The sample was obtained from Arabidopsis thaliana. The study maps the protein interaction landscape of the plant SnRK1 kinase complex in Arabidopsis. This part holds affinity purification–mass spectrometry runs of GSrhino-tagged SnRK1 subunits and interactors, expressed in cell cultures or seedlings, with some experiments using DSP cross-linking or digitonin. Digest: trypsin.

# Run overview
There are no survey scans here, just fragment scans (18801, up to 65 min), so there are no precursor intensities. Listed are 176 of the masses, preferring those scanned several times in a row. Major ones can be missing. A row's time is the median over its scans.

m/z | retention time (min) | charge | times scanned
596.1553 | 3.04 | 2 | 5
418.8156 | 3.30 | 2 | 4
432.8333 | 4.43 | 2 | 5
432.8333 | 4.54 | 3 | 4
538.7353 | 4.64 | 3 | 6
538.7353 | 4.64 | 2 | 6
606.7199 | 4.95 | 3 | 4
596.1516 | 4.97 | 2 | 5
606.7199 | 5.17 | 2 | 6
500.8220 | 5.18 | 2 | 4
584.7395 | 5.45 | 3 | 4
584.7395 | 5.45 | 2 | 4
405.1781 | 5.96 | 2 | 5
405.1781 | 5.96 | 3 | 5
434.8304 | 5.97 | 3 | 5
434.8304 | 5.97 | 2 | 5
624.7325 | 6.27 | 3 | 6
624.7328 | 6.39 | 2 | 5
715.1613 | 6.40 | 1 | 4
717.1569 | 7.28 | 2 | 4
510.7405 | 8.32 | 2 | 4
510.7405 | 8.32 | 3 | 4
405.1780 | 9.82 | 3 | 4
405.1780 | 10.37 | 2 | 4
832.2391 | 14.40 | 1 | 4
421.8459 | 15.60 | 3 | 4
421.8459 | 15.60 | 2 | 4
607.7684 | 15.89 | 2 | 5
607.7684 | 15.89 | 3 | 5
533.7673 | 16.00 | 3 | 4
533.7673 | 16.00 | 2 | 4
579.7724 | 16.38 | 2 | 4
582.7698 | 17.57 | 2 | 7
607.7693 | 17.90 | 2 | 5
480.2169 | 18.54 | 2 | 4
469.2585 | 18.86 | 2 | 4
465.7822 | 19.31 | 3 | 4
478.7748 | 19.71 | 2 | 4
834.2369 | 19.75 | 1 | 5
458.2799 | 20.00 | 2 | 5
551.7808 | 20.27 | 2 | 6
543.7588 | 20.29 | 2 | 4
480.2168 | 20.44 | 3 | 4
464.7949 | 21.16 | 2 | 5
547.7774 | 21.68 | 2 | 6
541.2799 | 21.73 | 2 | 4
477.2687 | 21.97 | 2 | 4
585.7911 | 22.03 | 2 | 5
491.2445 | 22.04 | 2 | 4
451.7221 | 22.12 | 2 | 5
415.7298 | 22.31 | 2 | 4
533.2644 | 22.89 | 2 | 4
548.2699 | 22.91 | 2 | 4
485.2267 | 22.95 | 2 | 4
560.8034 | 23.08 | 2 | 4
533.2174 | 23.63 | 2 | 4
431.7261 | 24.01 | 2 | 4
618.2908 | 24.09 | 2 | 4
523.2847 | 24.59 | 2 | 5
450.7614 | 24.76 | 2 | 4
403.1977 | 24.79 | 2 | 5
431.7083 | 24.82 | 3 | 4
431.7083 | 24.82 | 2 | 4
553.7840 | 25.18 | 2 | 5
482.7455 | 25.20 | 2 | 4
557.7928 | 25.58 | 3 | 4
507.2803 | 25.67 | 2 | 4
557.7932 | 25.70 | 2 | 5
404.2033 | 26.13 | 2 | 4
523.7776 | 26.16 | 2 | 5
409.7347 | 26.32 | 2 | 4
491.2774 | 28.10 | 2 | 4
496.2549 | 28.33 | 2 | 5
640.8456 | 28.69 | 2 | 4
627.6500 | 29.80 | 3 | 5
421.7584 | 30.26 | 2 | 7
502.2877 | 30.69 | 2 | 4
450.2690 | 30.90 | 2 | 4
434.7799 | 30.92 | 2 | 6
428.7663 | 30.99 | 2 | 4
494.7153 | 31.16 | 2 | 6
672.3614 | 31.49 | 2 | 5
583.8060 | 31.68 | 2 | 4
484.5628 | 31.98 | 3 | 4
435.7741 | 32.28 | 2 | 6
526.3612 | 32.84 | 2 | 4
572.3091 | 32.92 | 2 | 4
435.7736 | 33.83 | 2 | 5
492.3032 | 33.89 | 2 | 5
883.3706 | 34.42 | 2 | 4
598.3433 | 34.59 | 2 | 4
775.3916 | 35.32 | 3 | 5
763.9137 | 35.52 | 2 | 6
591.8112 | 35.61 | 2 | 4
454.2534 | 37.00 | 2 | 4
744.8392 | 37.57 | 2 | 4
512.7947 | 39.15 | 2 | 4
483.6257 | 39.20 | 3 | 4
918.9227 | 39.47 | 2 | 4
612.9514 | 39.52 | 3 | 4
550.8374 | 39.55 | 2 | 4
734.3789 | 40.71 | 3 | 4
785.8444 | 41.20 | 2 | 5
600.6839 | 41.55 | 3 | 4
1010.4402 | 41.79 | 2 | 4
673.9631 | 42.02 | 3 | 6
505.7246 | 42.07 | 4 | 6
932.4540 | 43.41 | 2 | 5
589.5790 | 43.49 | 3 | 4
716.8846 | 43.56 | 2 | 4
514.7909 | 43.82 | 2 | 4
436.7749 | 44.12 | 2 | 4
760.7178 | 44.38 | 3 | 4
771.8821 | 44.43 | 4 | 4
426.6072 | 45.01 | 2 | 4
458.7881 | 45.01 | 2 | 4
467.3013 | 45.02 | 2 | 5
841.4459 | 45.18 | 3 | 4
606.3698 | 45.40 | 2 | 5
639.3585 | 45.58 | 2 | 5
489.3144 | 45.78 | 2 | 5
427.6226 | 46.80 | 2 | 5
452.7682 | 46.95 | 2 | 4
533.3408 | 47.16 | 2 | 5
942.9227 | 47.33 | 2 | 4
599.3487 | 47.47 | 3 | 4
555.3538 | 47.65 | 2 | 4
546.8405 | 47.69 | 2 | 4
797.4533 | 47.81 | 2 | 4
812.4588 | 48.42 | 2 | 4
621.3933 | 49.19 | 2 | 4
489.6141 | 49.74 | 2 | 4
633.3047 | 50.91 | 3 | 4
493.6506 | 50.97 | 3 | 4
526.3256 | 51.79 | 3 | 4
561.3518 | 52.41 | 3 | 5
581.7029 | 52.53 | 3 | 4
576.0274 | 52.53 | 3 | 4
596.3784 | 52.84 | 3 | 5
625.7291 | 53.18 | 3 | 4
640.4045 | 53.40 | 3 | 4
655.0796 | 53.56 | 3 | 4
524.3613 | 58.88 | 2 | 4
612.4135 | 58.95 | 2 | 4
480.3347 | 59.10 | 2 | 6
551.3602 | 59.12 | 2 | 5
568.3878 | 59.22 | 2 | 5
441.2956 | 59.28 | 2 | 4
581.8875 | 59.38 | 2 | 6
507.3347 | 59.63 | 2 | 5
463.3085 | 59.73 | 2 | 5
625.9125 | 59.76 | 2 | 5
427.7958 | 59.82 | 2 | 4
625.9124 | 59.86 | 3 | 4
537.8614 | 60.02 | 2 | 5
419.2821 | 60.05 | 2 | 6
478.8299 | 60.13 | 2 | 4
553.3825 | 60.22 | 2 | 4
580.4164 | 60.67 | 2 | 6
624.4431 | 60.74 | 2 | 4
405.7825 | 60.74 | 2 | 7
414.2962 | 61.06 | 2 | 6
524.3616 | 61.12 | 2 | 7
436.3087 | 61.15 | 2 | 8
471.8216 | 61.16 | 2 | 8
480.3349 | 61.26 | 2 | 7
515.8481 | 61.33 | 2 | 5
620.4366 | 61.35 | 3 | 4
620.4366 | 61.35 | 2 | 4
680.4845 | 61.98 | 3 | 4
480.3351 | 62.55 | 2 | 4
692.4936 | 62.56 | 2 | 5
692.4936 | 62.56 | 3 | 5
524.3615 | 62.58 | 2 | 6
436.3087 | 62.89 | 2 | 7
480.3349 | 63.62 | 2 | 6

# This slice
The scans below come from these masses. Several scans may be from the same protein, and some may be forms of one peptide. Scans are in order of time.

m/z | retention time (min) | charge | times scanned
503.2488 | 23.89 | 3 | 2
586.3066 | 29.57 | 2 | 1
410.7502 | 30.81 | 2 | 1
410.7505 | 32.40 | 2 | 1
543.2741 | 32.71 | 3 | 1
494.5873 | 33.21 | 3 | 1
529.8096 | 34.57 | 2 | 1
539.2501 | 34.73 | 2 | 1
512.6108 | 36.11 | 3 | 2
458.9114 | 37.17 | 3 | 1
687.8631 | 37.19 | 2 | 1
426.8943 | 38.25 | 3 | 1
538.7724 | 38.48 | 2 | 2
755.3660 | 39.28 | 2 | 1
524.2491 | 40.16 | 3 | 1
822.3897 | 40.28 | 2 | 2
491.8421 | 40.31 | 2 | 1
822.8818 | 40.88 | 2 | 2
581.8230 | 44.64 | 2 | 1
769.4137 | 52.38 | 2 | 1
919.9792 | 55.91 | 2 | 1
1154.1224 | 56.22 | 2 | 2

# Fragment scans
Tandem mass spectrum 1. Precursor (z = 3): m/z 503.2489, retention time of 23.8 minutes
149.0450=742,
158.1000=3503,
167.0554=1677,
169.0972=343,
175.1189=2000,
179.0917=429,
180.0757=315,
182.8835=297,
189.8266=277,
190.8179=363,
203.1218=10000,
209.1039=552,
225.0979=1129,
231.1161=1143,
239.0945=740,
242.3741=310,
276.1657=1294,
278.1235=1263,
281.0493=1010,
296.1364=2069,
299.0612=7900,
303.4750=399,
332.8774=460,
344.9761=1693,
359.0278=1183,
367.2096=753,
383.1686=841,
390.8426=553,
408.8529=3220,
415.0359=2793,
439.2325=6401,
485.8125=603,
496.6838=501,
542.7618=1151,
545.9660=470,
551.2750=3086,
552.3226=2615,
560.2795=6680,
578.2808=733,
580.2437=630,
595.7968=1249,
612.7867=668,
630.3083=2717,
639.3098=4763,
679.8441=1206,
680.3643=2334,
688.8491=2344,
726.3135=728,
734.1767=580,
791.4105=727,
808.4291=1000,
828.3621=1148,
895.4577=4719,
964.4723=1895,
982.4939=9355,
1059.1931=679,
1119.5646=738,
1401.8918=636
Potential peptides:
- MVSAHSSQQIYTR | 99%
Protein: Small ribosomal subunit protein eS25y (RPS25B, Q9SIK2) (or a close relative)
Labelled peaks: y1 175.1189, a2 203.1218, int(AH) 209.1039, int(HS) 225.0979, b2 231.1161, y2 276.1657, int(SAH-H2O) 278.1235, int(SAH) 296.1364, int(SAHS) 383.1686, y3 439.2325, y9-H2O++ 551.2750, y9++ 560.2795, y10++ 595.7968, y11-H2O++ 630.3083, y11++ 639.3098, y12-H2O++ 679.8441, y5 680.3643, y12++ 688.8491, y6-NH3 791.4105, y6 808.4291, b8 828.3621, y7 895.4577, y8-H2O 964.4723, y8 982.4939, y9 1119.5646

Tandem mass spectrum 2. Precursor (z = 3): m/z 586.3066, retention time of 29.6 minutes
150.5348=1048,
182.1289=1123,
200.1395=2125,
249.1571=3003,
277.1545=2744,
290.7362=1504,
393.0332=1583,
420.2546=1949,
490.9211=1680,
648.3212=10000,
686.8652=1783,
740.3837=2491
Potential peptides:
- IYLAPEDSEAQVHRK isolated at M+1 | 60%
Protein: hypothetical protein (AT9943_LOCUS13796, A0A7G2ERR2), if the peptide is right
Labelled peaks: a2 249.1571, b2 277.1545, y11++ 648.3212, y13++ 740.3837

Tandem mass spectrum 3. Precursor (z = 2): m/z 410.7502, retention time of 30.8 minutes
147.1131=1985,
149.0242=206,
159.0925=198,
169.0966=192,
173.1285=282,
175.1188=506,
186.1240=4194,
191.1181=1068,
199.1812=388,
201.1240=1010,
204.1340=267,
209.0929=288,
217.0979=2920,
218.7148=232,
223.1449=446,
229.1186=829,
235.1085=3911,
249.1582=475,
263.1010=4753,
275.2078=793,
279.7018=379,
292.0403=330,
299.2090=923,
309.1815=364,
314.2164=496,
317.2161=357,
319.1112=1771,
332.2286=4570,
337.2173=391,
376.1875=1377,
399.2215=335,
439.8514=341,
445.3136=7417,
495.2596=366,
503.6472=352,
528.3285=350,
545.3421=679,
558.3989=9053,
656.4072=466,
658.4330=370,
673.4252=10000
Potential peptides:
- FDILGKK | 99%
Protein: hypothetical protein (AT9943_LOCUS5020, A0A7G2E4G7)
Labelled peaks: y1 147.1131, int(GK) 186.1240, int(DI-CO) 201.1240, int(DI) 229.1186, a2 235.1085, b2 263.1010, y2 275.2078, y5++ 279.7018, int(LGK) 299.2090, y3-H2O 314.2164, y3 332.2286, y6++ 337.2173, b3 376.1875, int(DILG) 399.2215, y4 445.3136, y5 558.3989, y6 673.4252

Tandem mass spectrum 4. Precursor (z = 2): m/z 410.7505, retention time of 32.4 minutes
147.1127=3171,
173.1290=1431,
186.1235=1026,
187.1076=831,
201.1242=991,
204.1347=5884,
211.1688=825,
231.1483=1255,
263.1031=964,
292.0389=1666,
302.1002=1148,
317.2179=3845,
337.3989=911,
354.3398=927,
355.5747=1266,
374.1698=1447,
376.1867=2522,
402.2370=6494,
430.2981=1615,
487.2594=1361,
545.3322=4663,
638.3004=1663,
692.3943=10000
Potential peptides:
- KFDILGK | 99%
Protein: hypothetical protein (AT9943_LOCUS5020, A0A7G2E4G7)
Labelled peaks: y1 147.1127, y2-H2O 186.1235, y2-NH3 187.1076, y2 204.1347, int(FD) 263.1031, y3 317.2179, b3-NH3 374.1698, int(FDI) 376.1867, precursor-NH3++ 402.2370, y4 430.2981, b4-NH3 487.2594, y5 545.3322, y6 692.3943

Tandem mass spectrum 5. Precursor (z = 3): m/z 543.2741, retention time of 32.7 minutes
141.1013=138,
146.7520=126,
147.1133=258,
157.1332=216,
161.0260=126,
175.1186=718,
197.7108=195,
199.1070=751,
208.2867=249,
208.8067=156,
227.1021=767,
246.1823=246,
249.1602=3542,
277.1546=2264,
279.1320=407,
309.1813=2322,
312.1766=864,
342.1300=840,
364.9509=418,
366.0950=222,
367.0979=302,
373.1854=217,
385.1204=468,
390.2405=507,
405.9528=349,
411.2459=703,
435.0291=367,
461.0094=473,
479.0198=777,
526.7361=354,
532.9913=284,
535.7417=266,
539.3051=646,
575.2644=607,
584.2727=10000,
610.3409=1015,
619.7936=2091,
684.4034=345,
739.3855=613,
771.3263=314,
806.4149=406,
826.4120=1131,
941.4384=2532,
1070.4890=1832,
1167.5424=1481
Potential peptides:
- IYLAPEDSEAQVHR | 99%
Protein: hypothetical protein (AT9943_LOCUS13796, A0A7G2ERR2)
Labelled peaks: y1 175.1186, int(PE-CO) 199.1070, int(PE) 227.1021, a2 249.1602, b2 277.1546, y2 312.1766, int(PED) 342.1300, b3 390.2405, y3 411.2459, y9-H2O++ 526.7361, y9++ 535.7417, y4 539.3051, y10-H2O++ 575.2644, y10++ 584.2727, y5 610.3409, y11++ 619.7936, y6 739.3855, y7 826.4120, y8 941.4384, y9 1070.4890, y10 1167.5424

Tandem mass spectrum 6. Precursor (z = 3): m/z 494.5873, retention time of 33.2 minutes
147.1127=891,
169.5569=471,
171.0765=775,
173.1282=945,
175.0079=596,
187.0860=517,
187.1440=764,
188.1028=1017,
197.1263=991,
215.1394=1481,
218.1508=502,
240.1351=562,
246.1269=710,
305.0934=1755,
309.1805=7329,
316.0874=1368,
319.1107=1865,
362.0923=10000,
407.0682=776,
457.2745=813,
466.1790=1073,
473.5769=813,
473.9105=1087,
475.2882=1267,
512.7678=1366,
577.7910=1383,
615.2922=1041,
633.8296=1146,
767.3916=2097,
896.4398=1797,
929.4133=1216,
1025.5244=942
Potential peptides:
- NTLEKEYEQSLK | 99%
Protein: hypothetical protein (AT9943_LOCUS5020, A0A7G2E4G7)
Labelled peaks: y1 147.1127, a2 188.1028, y4-H2O 457.2745, y4 475.2882, y8++ 512.7678, y10++ 633.8296, y6 767.3916, y7 896.4398

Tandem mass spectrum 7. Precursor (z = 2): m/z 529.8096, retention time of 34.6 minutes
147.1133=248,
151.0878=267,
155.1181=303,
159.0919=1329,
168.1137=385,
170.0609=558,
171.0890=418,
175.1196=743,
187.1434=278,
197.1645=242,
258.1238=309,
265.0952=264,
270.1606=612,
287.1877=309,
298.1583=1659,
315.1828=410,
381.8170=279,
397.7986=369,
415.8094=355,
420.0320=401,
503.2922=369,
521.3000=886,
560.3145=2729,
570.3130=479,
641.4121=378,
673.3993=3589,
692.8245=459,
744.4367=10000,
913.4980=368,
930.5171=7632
Potential peptides:
- KWALGLQSR | 99%
Protein: SNF1-related protein kinase catalytic subunit alpha KIN10 (KIN10, Q38997)
Labelled peaks: imm(W) 159.0919, y1 175.1196, int(WA) 258.1238, a2 287.1877, b2-NH3 298.1583, b2 315.1828, y4 503.2922, precursor-NH3++ 521.3000, y5 560.3145, y6 673.3993, y7 744.4367, y8-NH3 913.4980, y8 930.5171

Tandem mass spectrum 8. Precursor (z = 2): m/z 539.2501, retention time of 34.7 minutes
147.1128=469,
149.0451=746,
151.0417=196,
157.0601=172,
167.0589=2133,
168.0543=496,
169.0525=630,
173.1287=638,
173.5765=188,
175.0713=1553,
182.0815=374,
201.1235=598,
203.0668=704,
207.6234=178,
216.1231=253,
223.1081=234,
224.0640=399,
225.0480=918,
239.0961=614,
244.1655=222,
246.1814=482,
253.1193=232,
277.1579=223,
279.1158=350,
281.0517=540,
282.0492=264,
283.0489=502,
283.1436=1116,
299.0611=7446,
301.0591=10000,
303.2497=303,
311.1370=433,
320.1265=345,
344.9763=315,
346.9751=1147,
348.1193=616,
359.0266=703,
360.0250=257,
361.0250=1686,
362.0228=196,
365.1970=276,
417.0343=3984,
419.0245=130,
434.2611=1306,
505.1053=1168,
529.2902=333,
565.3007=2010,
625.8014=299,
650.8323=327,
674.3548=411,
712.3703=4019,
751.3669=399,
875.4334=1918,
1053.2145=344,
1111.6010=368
Potential peptides:
- DSYFMSTVK | 99%
Protein: hypothetical protein (AT9943_LOCUS5020, A0A7G2E4G7)
Labelled peaks: y1 147.1128, a2 175.0713, b2 203.0668, y2 246.1814, int(MST) 320.1265, b3-H2O 348.1193, y4 434.2611, y5 565.3007, y6 712.3703, y7 875.4334

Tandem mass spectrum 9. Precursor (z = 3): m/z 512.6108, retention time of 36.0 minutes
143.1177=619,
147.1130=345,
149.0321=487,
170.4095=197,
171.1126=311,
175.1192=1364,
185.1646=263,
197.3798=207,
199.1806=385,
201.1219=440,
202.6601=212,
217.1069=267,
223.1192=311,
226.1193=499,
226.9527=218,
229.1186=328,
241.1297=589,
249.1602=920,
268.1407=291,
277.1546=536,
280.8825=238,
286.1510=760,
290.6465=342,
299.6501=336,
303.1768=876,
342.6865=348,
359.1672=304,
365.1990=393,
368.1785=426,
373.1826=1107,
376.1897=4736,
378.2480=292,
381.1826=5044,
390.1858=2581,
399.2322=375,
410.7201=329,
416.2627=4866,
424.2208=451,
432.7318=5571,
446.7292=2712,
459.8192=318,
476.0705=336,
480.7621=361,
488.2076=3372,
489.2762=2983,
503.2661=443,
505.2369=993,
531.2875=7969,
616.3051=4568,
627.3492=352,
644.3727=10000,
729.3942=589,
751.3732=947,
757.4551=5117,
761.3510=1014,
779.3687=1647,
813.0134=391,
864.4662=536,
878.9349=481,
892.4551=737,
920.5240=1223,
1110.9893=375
Potential peptides:
- TRDDKYLLDLQR | 99%
Protein: SNF1-related protein kinase catalytic subunit alpha KIN10 (KIN10, Q38997)
Labelled peaks: y1 175.1192, int(LD-CO) 201.1219, int(LD) 229.1186, b2-NH3 241.1297, int(YL-CO) 249.1602, int(YL) 277.1546, y2-NH3 286.1510, b5-H2O++ 299.6501, y2 303.1768, b3 373.1826, b6-H2O++ 381.1826, b6++ 390.1858, y3-NH3 399.2322, y3 416.2627, b7++ 446.7292, b4 488.2076, b8++ 503.2661, y4 531.2875, b5 616.3051, y5-NH3 627.3492, y5 644.3727, a6 751.3732, y6 757.4551, b6-H2O 761.3510, b6 779.3687, b7 892.4551, y7 920.5240

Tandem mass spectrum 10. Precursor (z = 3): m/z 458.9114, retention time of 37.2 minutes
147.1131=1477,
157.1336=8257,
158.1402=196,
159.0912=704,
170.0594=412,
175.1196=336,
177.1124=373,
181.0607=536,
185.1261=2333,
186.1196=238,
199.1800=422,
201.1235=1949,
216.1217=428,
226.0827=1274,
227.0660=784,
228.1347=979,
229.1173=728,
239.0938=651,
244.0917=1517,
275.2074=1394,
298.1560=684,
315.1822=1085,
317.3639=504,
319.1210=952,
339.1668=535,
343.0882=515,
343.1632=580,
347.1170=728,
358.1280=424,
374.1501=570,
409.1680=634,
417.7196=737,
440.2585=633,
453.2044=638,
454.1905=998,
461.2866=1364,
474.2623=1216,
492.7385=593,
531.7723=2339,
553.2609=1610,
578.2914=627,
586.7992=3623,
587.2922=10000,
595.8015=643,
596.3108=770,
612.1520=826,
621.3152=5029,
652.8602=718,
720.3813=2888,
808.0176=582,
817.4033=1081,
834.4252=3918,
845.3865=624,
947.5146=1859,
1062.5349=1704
Potential peptides:
- ALQDLNVC(+57.02)WKK | 99%
Protein: SNF1-related protein kinase catalytic subunit alpha KIN10 (KIN10, Q38997)
Labelled peaks: y1 147.1131, a2 157.1336, imm(W) 159.0912, b2 185.1261, int(DL-CO) 201.1235, int(LN) 228.1347, int(DL) 229.1173, int(QD) 244.0917, y2 275.2074, int(WK) 315.1822, int(C(+57.02)W-CO) 319.1210, int(DLN) 343.1632, int(C(+57.02)W) 347.1170, int(NVC(+57.02)) 374.1501, y6++ 417.7196, y3 461.2866, y7++ 474.2623, y8++ 531.7723, y9-H2O++ 586.7992, y9-NH3++ 587.2922, y9++ 595.8015, y4 621.3152, y5 720.3813, y6-NH3 817.4033, y6 834.4252, y7 947.5146, y8 1062.5349

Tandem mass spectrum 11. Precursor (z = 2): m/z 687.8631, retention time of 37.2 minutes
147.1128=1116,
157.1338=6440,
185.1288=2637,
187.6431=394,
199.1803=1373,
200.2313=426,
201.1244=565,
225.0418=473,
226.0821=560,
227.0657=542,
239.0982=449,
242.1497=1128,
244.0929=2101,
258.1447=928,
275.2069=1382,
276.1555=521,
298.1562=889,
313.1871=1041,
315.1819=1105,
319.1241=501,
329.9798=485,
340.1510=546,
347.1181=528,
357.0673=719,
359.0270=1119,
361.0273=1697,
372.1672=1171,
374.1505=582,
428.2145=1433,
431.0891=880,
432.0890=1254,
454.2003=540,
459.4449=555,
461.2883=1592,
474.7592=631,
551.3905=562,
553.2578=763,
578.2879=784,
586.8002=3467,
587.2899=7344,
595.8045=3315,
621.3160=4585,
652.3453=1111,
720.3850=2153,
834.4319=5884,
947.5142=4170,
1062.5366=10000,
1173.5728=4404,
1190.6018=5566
Same neutral mass as scan 10, in a different charge state and at about the same time. Recurring here: that scan's y2, y3, y4, y5, y6, y7, y8 and y9++.
Potential peptides:
- ALQDLNVC(+57.02)WKK | 99%
Protein: SNF1-related protein kinase catalytic subunit alpha KIN10 (KIN10, Q38997)
Labelled peaks: y1 147.1128, a2 157.1338, b2 185.1288, int(LQ) 242.1497, int(QD) 244.0929, y2 275.2069, b3 313.1871, int(WK) 315.1819, int(C(+57.02)W-CO) 319.1241, int(C(+57.02)W) 347.1181, int(NVC(+57.02)) 374.1505, b4 428.2145, y3 461.2883, y9-H2O++ 586.8002, y9-NH3++ 587.2899, y9++ 595.8045, y4 621.3160, y10++ 652.3453, y5 720.3850, y6 834.4319, y7 947.5142, y8 1062.5366, y9-NH3 1173.5728, y9 1190.6018

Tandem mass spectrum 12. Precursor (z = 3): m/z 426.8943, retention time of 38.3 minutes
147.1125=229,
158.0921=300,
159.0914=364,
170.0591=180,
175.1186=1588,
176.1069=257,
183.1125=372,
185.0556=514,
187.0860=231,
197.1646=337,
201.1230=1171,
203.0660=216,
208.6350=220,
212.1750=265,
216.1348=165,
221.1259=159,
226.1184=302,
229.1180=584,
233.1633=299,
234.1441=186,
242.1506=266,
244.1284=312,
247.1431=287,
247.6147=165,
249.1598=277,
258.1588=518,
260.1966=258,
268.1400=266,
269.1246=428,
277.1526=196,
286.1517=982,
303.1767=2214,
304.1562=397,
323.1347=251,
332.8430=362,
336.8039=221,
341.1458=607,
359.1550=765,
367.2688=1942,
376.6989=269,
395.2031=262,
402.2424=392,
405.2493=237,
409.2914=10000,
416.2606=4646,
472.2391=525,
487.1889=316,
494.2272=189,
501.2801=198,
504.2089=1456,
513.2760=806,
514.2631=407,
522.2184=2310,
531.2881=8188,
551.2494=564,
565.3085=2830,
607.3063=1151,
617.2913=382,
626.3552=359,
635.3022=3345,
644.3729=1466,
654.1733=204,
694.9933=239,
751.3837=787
Compared with scan 9, this peptide measures about 257.15 Da lighter. The peaks in common include scan 9's y1, y2, y3, y4 and y5. Shifted by that mass: scan 9's b5 to 359.1550 (b3 here), b6 to 522.2184 (b4 here), b7 to 635.3022 (b5 here).
Potential peptides:
- DDKYLLDLQR | 98%
Protein: SNF1-related protein kinase catalytic subunit alpha KIN10 (KIN10, Q38997)
Labelled peaks: y1-NH3 158.0921, y1 175.1186, int(LD-CO) 201.1230, a2 203.0660, y3++ 208.6350, int(DK-CO) 216.1348, int(LD) 229.1180, int(LQ) 242.1506, int(DK) 244.1284, int(YL-CO) 249.1598, int(YL) 277.1526, y2-NH3 286.1517, y2 303.1767, b3-H2O 341.1458, b3 359.1550, int(KYL) 405.2493, y3 416.2606, a4 494.2272, b4-H2O 504.2089, y4-H2O 513.2760, y4-NH3 514.2631, b4 522.2184, y4 531.2881, a5 607.3063, b5-H2O 617.2913, y5-H2O 626.3552, b5 635.3022, y5 644.3729

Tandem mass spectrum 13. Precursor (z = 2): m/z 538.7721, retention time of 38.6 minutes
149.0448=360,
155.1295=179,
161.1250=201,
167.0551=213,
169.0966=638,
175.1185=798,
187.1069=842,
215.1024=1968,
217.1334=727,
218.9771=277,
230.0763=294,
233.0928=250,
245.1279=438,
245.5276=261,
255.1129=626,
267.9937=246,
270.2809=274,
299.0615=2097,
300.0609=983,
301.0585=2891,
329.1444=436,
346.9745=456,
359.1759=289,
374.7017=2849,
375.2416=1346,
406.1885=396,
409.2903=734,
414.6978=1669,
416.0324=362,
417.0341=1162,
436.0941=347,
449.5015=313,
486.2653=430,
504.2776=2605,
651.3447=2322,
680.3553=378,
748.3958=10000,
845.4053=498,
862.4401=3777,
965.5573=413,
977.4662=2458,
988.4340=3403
Potential peptides:
- VDNPFESIR | 99%
Protein: hypothetical protein (AT9943_LOCUS5020, A0A7G2E4G7)
Labelled peaks: y1 175.1185, a2 187.1069, b2 215.1024, int(PF-CO) 217.1334, int(DN) 230.0763, int(PF) 245.1279, b3 329.1444, y6++ 374.7017, y4-H2O 486.2653, y4 504.2776, y5 651.3447, y6 748.3958, y7-NH3 845.4053, y7 862.4401, y8 977.4662

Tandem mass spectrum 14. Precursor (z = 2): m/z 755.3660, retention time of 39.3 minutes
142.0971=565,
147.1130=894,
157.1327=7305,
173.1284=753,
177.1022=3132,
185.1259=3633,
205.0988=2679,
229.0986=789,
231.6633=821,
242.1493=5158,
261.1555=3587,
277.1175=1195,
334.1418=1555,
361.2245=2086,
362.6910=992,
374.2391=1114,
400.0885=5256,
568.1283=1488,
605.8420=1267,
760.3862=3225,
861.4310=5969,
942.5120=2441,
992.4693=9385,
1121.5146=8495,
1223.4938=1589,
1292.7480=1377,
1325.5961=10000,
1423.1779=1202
Potential peptides:
- ALGFEMTEEQINK | 99%
Protein: Probable calcium-binding protein CML20 (CML20, O82659)
Labelled peaks: y1 147.1130, a2 157.1327, int(GF-CO) 177.1022, b2 185.1259, int(GF) 205.0988, b3 242.1493, y2 261.1555, int(FE) 277.1175, int(GFE) 334.1418, y3 374.2391, y6 760.3862, y7 861.4310, y8 992.4693, y9 1121.5146, y11 1325.5961

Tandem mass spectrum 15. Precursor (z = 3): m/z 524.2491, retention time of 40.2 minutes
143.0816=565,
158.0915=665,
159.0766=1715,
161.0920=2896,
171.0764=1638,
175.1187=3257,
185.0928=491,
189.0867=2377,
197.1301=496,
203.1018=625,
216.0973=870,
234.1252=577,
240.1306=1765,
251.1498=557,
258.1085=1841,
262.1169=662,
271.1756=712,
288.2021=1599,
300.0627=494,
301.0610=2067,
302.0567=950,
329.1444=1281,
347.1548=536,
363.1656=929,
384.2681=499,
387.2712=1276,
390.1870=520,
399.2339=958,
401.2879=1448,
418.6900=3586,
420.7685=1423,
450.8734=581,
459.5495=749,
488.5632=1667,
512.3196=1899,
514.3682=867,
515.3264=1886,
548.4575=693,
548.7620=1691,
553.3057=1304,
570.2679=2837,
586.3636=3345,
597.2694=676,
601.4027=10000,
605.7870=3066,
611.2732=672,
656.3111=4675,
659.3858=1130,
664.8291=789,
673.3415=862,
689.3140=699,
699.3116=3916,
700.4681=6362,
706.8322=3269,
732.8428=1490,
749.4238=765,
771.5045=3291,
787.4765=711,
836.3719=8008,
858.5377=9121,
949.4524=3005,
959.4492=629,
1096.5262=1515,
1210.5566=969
Potential peptides:
- ASTTNFLHEYMTR | 99%
Protein: Uncharacterized protein At2g39795, mitochondrial (At2g39795, Q8W487)
Labelled peaks: y1-NH3 158.0915, b2 159.0766, y1 175.1187, int(TNF) 363.1656, y6++ 418.6900, y8++ 548.7620, y4 570.2679, y9-NH3++ 597.2694, y9++ 605.7870, y10++ 656.3111, y5 699.3116, y11++ 706.8322, y6 836.3719, y7 949.4524, y8 1096.5262, y9 1210.5566
Probably mixed in: RELIFKEDGQEYAQVLR/4 at m/z 524.28, with y2 288.2021, y3 387.2712, b3 399.2339, b4 512.3196, y4 515.3264, y5 586.3636, b5 659.3858, b6 787.4765

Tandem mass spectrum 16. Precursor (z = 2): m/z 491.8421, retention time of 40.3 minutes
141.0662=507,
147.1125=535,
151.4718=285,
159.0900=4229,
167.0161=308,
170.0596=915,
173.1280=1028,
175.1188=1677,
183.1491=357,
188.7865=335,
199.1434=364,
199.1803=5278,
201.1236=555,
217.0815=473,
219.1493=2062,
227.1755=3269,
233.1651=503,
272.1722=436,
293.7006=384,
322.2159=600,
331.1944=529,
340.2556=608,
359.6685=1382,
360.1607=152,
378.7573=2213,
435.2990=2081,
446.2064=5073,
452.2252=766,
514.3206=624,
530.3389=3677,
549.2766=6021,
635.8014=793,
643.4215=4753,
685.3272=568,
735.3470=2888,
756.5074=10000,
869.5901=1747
Potential peptides:
- LLLLNLKR | 95%
Protein: Histone H1.1 (At1g06760, P26568)
Labelled peaks: y1 175.1188, a2 199.1803, b2 227.1755, y5++ 322.2159, b3 340.2556, y6++ 378.7573, y7++ 435.2990, y4 530.3389, y5 643.4215, y6 756.5074, y7 869.5901

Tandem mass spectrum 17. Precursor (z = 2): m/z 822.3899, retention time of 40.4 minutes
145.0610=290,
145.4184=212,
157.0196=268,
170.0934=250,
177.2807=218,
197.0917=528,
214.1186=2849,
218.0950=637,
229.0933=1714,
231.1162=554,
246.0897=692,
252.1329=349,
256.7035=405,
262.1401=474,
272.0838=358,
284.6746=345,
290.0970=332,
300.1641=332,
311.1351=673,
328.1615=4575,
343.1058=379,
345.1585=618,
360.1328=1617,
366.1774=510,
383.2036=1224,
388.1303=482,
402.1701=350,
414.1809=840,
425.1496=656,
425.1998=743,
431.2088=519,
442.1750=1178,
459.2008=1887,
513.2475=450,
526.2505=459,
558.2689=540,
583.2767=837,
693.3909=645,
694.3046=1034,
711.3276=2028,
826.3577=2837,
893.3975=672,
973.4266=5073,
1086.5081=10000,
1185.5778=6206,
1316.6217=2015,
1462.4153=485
Potential peptides:
- VNNMVLFDQGTYDK | 99%
Protein: Small ribosomal subunit protein eS25y (RPS25B, Q9SIK2)
Labelled peaks: b2-NH3 197.0917, b2 214.1186, int(NM-CO) 218.0950, int(NN) 229.0933, int(MV) 231.1162, int(NM) 246.0897, y2 262.1401, a3 300.1641, b3-NH3 311.1351, b3 328.1615, int(NMV) 345.1585, int(NNM) 360.1328, y3 425.1998, a4 431.2088, b4-NH3 442.1750, b4 459.2008, y4 526.2505, b5 558.2689, y5 583.2767, y6-NH3 694.3046, y6 711.3276, y7 826.3577, y8 973.4266, y9 1086.5081, y10 1185.5778, y11 1316.6217

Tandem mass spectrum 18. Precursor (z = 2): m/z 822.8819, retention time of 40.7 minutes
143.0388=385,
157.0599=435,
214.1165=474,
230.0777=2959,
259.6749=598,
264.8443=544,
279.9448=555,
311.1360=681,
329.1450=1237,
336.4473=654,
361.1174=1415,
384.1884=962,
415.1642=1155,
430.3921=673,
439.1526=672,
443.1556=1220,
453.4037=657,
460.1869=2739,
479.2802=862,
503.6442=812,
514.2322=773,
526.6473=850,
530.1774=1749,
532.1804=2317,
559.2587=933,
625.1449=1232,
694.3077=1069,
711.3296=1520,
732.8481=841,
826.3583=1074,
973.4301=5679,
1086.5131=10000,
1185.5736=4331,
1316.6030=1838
Potential peptides:
- VN(+0.98)NMVLFDQGTYDK | 45%
- VNN(+0.98)MVLFDQGTYDK | 45%
Same sequence; the site is what is uncertain.
Protein: Small ribosomal subunit protein eS25y (RPS25B, Q9SIK2)
Labelled peaks (best match): int(N(+0.98)N) 230.0777, b3-H2O 311.1360, b3 329.1450, int(N(+0.98)NM) 361.1174, b4-NH3 443.1556, b4 460.1869, b5 559.2587, y6-NH3 694.3077, y6 711.3296, y7 826.3583, y8 973.4301, y9 1086.5131, y10 1185.5736, y11 1316.6030

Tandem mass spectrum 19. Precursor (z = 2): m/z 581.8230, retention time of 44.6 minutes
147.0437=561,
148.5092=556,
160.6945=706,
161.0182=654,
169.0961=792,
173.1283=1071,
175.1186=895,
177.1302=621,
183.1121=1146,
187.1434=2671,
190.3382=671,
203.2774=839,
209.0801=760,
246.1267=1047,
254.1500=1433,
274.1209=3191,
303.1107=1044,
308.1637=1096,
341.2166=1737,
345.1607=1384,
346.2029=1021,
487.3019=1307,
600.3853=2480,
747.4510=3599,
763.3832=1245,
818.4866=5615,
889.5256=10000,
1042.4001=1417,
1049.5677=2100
Potential peptides:
- LC(+57.02)AAFLAQLR | 99%
Protein: SNF1-related protein kinase catalytic subunit alpha KIN10 (KIN10, Q38997)
Labelled peaks: y1 175.1186, a2 246.1267, b2 274.1209, int(C(+57.02)AA) 303.1107, b3 345.1607, y4 487.3019, y5 600.3853, y6 747.4510, y7 818.4866, y8 889.5256, y9 1049.5677

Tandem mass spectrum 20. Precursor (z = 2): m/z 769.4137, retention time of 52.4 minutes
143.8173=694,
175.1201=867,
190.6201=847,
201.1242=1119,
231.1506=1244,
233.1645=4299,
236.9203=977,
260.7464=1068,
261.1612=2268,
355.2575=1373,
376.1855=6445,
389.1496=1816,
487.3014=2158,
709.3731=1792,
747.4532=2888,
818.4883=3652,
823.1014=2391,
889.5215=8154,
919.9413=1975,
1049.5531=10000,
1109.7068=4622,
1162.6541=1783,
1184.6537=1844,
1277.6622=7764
Against scan 19, the neutral mass is about 375.18 Da heavier. Recurring here: scan 19's y1, y4, y6, y7, y8 and y9.
Potential peptides:
- FLDLC(+57.02)AAFLAQLR | 99%
Protein: SNF1-related protein kinase catalytic subunit alpha KIN10 (KIN10, Q38997)
Labelled peaks: y1 175.1201, a2 233.1645, b2 261.1612, b3 376.1855, int(DLC(+57.02)) 389.1496, y4 487.3014, y6 747.4532, y7 818.4883, y8 889.5215, y9 1049.5531, y10 1162.6541, y11 1277.6622

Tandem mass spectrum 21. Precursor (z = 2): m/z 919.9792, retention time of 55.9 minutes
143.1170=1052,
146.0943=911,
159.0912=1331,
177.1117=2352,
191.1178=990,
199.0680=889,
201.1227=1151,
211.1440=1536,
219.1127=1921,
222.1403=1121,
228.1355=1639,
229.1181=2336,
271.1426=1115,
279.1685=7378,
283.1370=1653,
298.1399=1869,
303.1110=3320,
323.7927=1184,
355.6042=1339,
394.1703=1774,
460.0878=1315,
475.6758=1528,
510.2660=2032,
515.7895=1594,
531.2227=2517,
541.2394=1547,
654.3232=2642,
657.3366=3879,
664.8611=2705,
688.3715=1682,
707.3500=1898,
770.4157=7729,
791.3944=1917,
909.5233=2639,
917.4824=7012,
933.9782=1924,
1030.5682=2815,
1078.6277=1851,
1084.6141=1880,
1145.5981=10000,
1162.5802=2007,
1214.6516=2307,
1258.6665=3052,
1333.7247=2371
Potential peptides:
- VQGPQFLFLDLC(+57.02)AAFL | 99%
Protein: SNF1-related protein kinase catalytic subunit alpha KIN10 (KIN10, Q38997)
Labelled peaks: int(AF-CO) 191.1178, int(LD-CO) 201.1227, int(AF) 219.1127, b2 228.1355, int(LD) 229.1181, y2 279.1685, int(QGP) 283.1370, int(C(+57.02)AA) 303.1110, b5 510.2660, b6 657.3366, b7 770.4157, b8 917.4824, b9 1030.5682, b10 1145.5981, b11 1258.6665

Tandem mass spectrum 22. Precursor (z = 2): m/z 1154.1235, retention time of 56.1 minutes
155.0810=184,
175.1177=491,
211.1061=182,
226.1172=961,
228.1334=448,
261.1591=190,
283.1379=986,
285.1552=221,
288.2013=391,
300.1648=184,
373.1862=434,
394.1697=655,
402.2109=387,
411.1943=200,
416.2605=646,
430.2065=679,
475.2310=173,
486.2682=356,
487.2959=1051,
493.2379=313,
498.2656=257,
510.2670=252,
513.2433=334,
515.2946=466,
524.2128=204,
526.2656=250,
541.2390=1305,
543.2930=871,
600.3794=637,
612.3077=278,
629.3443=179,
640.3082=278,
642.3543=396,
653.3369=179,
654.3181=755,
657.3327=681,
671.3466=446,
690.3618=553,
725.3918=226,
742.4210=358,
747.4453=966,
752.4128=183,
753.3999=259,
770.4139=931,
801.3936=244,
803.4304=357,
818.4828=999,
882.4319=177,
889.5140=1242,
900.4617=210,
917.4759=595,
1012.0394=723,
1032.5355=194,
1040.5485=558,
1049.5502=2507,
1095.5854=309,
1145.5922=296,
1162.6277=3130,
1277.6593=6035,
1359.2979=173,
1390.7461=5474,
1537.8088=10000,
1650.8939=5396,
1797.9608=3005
Relative to scan 21, this peptide measures about 468.29 Da heavier. Recurring here: scan 21's b2, b5, b6, b7, b8 and b10. Shifted by that mass: that scan's y2 to 747.4453 (y6 here).
Potential peptides:
- VQGPQFLFLDLC(+57.02)AAFLAQLR | 99%
Protein: SNF1-related protein kinase catalytic subunit alpha KIN10 (KIN10, Q38997)
Labelled peaks: int(GP) 155.0810, y1 175.1177, b2-NH3 211.1061, int(PQ) 226.1172, b2 228.1334, int(FL) 261.1591, int(QGP) 283.1379, b3 285.1552, y2 288.2013, int(PQF) 373.1862, int(QGPQ) 411.1943, y3 416.2605, int(GPQF) 430.2065, int(PQFL) 486.2682, y4 487.2959, b5-NH3 493.2379, b5 510.2670, y5 600.3794, b6-NH3 640.3082, b6 657.3327, a7 742.4210, y6 747.4453, b7 770.4139, y7 818.4828, y8 889.5140, b8-NH3 900.4617, b8 917.4759, y17++ 1012.0394, y18++ 1040.5485, y9 1049.5502, b10 1145.5922, y10 1162.6277, y11 1277.6593, y12 1390.7461, y13 1537.8088, y14 1650.8939, y15 1797.9608

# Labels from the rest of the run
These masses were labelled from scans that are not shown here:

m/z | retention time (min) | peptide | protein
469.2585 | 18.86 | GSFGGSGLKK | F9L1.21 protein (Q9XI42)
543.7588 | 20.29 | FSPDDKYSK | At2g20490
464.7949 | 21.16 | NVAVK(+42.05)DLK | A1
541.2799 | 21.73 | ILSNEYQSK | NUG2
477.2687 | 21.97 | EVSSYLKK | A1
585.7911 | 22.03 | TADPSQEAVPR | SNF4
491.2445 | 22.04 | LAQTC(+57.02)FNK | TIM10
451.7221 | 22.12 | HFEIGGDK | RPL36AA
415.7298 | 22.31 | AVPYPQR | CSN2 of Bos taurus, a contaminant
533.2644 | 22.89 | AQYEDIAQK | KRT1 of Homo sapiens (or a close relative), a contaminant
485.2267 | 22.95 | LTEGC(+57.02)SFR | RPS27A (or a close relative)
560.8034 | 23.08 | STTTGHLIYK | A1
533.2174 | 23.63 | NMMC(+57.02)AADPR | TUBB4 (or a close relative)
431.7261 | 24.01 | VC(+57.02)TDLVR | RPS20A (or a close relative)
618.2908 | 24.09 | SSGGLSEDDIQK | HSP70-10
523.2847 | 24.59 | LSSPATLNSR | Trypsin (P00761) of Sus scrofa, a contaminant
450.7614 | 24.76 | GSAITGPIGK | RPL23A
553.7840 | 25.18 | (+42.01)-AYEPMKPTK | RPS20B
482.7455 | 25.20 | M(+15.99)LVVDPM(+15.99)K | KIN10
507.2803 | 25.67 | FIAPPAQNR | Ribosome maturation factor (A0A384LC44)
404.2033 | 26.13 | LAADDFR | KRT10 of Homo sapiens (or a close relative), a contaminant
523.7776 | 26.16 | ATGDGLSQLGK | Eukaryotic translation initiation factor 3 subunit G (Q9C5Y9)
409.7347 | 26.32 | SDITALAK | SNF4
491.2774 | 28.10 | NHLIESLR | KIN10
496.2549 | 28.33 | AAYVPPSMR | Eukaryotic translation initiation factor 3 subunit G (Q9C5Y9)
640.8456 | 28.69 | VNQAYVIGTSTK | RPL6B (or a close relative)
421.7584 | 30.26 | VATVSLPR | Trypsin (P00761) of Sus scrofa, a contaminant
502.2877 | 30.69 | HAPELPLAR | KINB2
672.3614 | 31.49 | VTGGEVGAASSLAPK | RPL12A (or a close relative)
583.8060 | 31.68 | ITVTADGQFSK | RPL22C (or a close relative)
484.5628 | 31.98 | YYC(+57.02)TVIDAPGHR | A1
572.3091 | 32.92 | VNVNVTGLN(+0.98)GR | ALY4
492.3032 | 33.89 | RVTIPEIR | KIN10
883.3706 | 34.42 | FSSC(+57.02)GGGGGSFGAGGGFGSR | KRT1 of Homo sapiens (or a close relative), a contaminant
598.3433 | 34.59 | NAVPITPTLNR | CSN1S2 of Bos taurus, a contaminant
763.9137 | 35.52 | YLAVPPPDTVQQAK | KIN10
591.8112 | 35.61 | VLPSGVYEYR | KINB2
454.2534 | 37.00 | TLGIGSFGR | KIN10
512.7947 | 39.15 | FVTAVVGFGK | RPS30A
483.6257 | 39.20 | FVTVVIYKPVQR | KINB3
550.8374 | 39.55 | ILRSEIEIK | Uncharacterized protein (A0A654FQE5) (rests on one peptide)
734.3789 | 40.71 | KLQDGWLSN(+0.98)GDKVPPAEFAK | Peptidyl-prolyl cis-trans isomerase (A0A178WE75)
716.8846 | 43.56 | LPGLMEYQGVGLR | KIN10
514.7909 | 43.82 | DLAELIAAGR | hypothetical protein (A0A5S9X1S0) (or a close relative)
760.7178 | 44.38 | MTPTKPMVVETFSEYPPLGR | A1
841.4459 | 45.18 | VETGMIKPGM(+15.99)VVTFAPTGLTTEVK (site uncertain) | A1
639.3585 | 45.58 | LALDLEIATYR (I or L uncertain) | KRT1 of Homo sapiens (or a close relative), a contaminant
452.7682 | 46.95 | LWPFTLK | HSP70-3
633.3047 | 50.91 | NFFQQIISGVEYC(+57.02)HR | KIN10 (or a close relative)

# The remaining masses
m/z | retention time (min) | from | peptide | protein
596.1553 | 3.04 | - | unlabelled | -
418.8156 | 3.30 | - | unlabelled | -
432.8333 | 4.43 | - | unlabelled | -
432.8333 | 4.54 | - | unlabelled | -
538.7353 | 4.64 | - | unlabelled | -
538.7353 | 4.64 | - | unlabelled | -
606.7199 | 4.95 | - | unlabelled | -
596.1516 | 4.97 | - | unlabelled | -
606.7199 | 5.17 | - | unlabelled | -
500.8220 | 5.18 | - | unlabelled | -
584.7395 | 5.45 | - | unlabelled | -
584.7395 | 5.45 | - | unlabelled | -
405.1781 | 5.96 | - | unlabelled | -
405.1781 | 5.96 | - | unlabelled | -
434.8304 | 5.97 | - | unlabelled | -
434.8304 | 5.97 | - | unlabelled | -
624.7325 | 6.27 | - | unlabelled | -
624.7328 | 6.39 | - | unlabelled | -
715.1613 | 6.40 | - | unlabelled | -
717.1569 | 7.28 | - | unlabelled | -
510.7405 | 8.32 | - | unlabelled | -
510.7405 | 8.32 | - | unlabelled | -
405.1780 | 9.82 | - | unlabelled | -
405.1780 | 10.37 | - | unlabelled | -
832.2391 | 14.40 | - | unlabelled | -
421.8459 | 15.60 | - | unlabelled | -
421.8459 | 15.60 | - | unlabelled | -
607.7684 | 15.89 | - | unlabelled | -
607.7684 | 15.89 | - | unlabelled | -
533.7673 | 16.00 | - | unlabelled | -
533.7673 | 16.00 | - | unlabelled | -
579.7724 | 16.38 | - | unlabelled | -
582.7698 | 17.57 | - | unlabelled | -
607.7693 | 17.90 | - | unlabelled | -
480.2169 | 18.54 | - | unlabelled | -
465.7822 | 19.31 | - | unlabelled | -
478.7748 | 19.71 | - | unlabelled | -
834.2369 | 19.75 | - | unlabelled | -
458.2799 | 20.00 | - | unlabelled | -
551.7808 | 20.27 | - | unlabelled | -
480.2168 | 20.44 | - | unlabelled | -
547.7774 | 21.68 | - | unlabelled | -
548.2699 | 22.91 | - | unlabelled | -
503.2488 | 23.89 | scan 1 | MVSAHSSQQIYTR | RPS25B (or a close relative)
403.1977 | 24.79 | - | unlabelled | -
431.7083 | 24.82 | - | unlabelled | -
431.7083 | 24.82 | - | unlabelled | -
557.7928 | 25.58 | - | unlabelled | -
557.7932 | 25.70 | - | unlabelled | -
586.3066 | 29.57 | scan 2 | IYLAPEDSEAQVHRK isolated at M+1 (uncertain) | hypothetical protein (A0A7G2ERR2), if the peptide is right
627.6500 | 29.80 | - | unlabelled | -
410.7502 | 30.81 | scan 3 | FDILGKK | hypothetical protein (A0A7G2E4G7)
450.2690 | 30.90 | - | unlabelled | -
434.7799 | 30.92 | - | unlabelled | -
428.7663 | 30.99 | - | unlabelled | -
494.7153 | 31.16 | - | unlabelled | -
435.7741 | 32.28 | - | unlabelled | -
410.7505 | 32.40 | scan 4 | KFDILGK | hypothetical protein (A0A7G2E4G7)
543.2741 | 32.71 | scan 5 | IYLAPEDSEAQVHR | hypothetical protein (A0A7G2ERR2)
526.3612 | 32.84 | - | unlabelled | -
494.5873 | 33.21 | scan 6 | NTLEKEYEQSLK | hypothetical protein (A0A7G2E4G7)
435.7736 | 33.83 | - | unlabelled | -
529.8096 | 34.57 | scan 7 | KWALGLQSR | KIN10
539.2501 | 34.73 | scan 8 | DSYFMSTVK | hypothetical protein (A0A7G2E4G7)
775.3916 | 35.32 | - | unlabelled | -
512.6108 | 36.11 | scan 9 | TRDDKYLLDLQR | KIN10
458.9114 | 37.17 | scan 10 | ALQDLNVC(+57.02)WKK | KIN10
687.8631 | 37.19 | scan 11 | ALQDLNVC(+57.02)WKK | KIN10
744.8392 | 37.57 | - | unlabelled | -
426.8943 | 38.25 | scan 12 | DDKYLLDLQR | KIN10
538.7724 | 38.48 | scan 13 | VDNPFESIR | hypothetical protein (A0A7G2E4G7)
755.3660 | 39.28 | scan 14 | ALGFEMTEEQINK | CML20
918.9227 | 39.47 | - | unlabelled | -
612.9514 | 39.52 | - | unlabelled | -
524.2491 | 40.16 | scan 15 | ASTTNFLHEYMTR | At2g39795
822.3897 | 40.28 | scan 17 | VNNMVLFDQGTYDK | RPS25B
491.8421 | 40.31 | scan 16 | LLLLNLKR | At1g06760
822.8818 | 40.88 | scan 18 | VN(+0.98)NMVLFDQGTYDK (site uncertain) | RPS25B
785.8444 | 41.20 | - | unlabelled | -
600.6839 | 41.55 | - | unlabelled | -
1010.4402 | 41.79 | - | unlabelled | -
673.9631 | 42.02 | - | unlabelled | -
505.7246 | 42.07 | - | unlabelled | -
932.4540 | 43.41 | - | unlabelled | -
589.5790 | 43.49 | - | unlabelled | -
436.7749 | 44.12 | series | likely an ethoxylated polymer, in a series 44.026 Da apart in neutral mass | -
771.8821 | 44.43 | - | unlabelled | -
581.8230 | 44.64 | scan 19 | LC(+57.02)AAFLAQLR | KIN10
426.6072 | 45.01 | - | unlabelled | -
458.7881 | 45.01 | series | likely an ethoxylated polymer, in a series 44.026 Da apart in neutral mass | -
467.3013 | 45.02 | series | likely an ethoxylated polymer, in a series 44.026 Da apart in neutral mass | -
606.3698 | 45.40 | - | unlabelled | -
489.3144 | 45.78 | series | likely an ethoxylated polymer, in a series 44.026 Da apart in neutral mass | -
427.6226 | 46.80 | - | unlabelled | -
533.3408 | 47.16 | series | likely an ethoxylated polymer, in a series 44.026 Da apart in neutral mass | -
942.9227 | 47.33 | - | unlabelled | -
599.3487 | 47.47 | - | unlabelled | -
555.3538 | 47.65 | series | likely an ethoxylated polymer, in a series 44.026 Da apart in neutral mass | -
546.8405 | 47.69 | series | likely an ethoxylated polymer, in a series 44.026 Da apart in neutral mass | -
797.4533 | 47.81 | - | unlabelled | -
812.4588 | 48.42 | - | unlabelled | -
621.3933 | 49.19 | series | likely an ethoxylated polymer, in a series 44.026 Da apart in neutral mass | -
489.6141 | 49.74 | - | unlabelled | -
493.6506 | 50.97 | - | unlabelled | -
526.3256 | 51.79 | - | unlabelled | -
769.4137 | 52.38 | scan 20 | FLDLC(+57.02)AAFLAQLR | KIN10
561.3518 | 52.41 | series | likely an ethoxylated polymer, in a series 44.026 Da apart in neutral mass | -
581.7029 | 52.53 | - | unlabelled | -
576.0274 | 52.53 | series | likely an ethoxylated polymer, in a series 44.026 Da apart in neutral mass | -
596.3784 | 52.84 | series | likely an ethoxylated polymer, in a series 44.026 Da apart in neutral mass | -
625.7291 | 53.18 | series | likely an ethoxylated polymer, in a series 44.026 Da apart in neutral mass | -
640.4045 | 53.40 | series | likely an ethoxylated polymer, in a series 44.026 Da apart in neutral mass | -
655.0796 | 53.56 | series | likely an ethoxylated polymer, in a series 44.026 Da apart in neutral mass | -
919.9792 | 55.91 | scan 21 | VQGPQFLFLDLC(+57.02)AAFL | KIN10
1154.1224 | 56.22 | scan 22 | VQGPQFLFLDLC(+57.02)AAFLAQLR | KIN10
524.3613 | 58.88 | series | likely an ethoxylated polymer, in a series 44.026 Da apart in neutral mass | -
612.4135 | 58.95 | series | likely an ethoxylated polymer, in a series 44.026 Da apart in neutral mass | -
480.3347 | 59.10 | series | likely an ethoxylated polymer, in a series 44.026 Da apart in neutral mass | -
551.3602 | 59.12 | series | likely an ethoxylated polymer, in a series 44.026 Da apart in neutral mass | -
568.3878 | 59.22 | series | likely an ethoxylated polymer, in a series 44.026 Da apart in neutral mass | -
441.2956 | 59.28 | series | likely an ethoxylated polymer, in a series 44.026 Da apart in neutral mass | -
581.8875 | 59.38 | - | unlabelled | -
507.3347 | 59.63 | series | likely an ethoxylated polymer, in a series 44.026 Da apart in neutral mass | -
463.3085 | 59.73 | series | likely an ethoxylated polymer, in a series 44.026 Da apart in neutral mass | -
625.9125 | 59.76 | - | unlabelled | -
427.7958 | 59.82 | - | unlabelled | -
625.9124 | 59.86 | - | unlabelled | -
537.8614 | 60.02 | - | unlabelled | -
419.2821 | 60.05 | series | likely an ethoxylated polymer, in a series 44.026 Da apart in neutral mass | -
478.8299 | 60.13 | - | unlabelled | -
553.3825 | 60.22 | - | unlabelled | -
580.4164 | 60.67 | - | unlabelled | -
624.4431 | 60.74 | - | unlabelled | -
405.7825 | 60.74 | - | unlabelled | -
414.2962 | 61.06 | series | likely an ethoxylated polymer, in a series 44.026 Da apart in neutral mass | -
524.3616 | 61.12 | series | likely an ethoxylated polymer, in a series 44.026 Da apart in neutral mass | -
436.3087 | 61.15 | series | likely an ethoxylated polymer, in a series 44.026 Da apart in neutral mass | -
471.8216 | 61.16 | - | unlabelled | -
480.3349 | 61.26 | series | likely an ethoxylated polymer, in a series 44.026 Da apart in neutral mass | -
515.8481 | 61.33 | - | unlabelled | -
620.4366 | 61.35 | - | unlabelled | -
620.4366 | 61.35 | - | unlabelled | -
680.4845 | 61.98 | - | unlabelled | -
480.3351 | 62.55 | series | likely an ethoxylated polymer, in a series 44.026 Da apart in neutral mass | -
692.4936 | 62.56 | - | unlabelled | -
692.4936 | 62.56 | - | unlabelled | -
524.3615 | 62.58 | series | likely an ethoxylated polymer, in a series 44.026 Da apart in neutral mass | -
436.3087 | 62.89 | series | likely an ethoxylated polymer, in a series 44.026 Da apart in neutral mass | -
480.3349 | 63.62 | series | likely an ethoxylated polymer, in a series 44.026 Da apart in neutral mass | -

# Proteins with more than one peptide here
- Scans 1, 17 and 18: 2 peptides of Small ribosomal subunit protein eS25y (RPS25B, Q9SIK2). These scans cover residues 37-50 and 92-104 of its 108 residues. 1 of the peptides could also come from a close relative.
- Scans 3, 4, 6, 8 and 13: 5 peptides of hypothetical protein (AT9943_LOCUS5020, A0A7G2E4G7). These scans cover residues 33-41, 45-52, 73-84 and 852-860 of its 906 residues.
- Scans 7, 9, 10, 11, 12, 19, 20, 21 and 22: 8 peptides of SNF1-related protein kinase catalytic subunit alpha KIN10 (KIN10, Q38997). These scans cover residues 390-398, 411-421 and 479-510 of its 512 residues.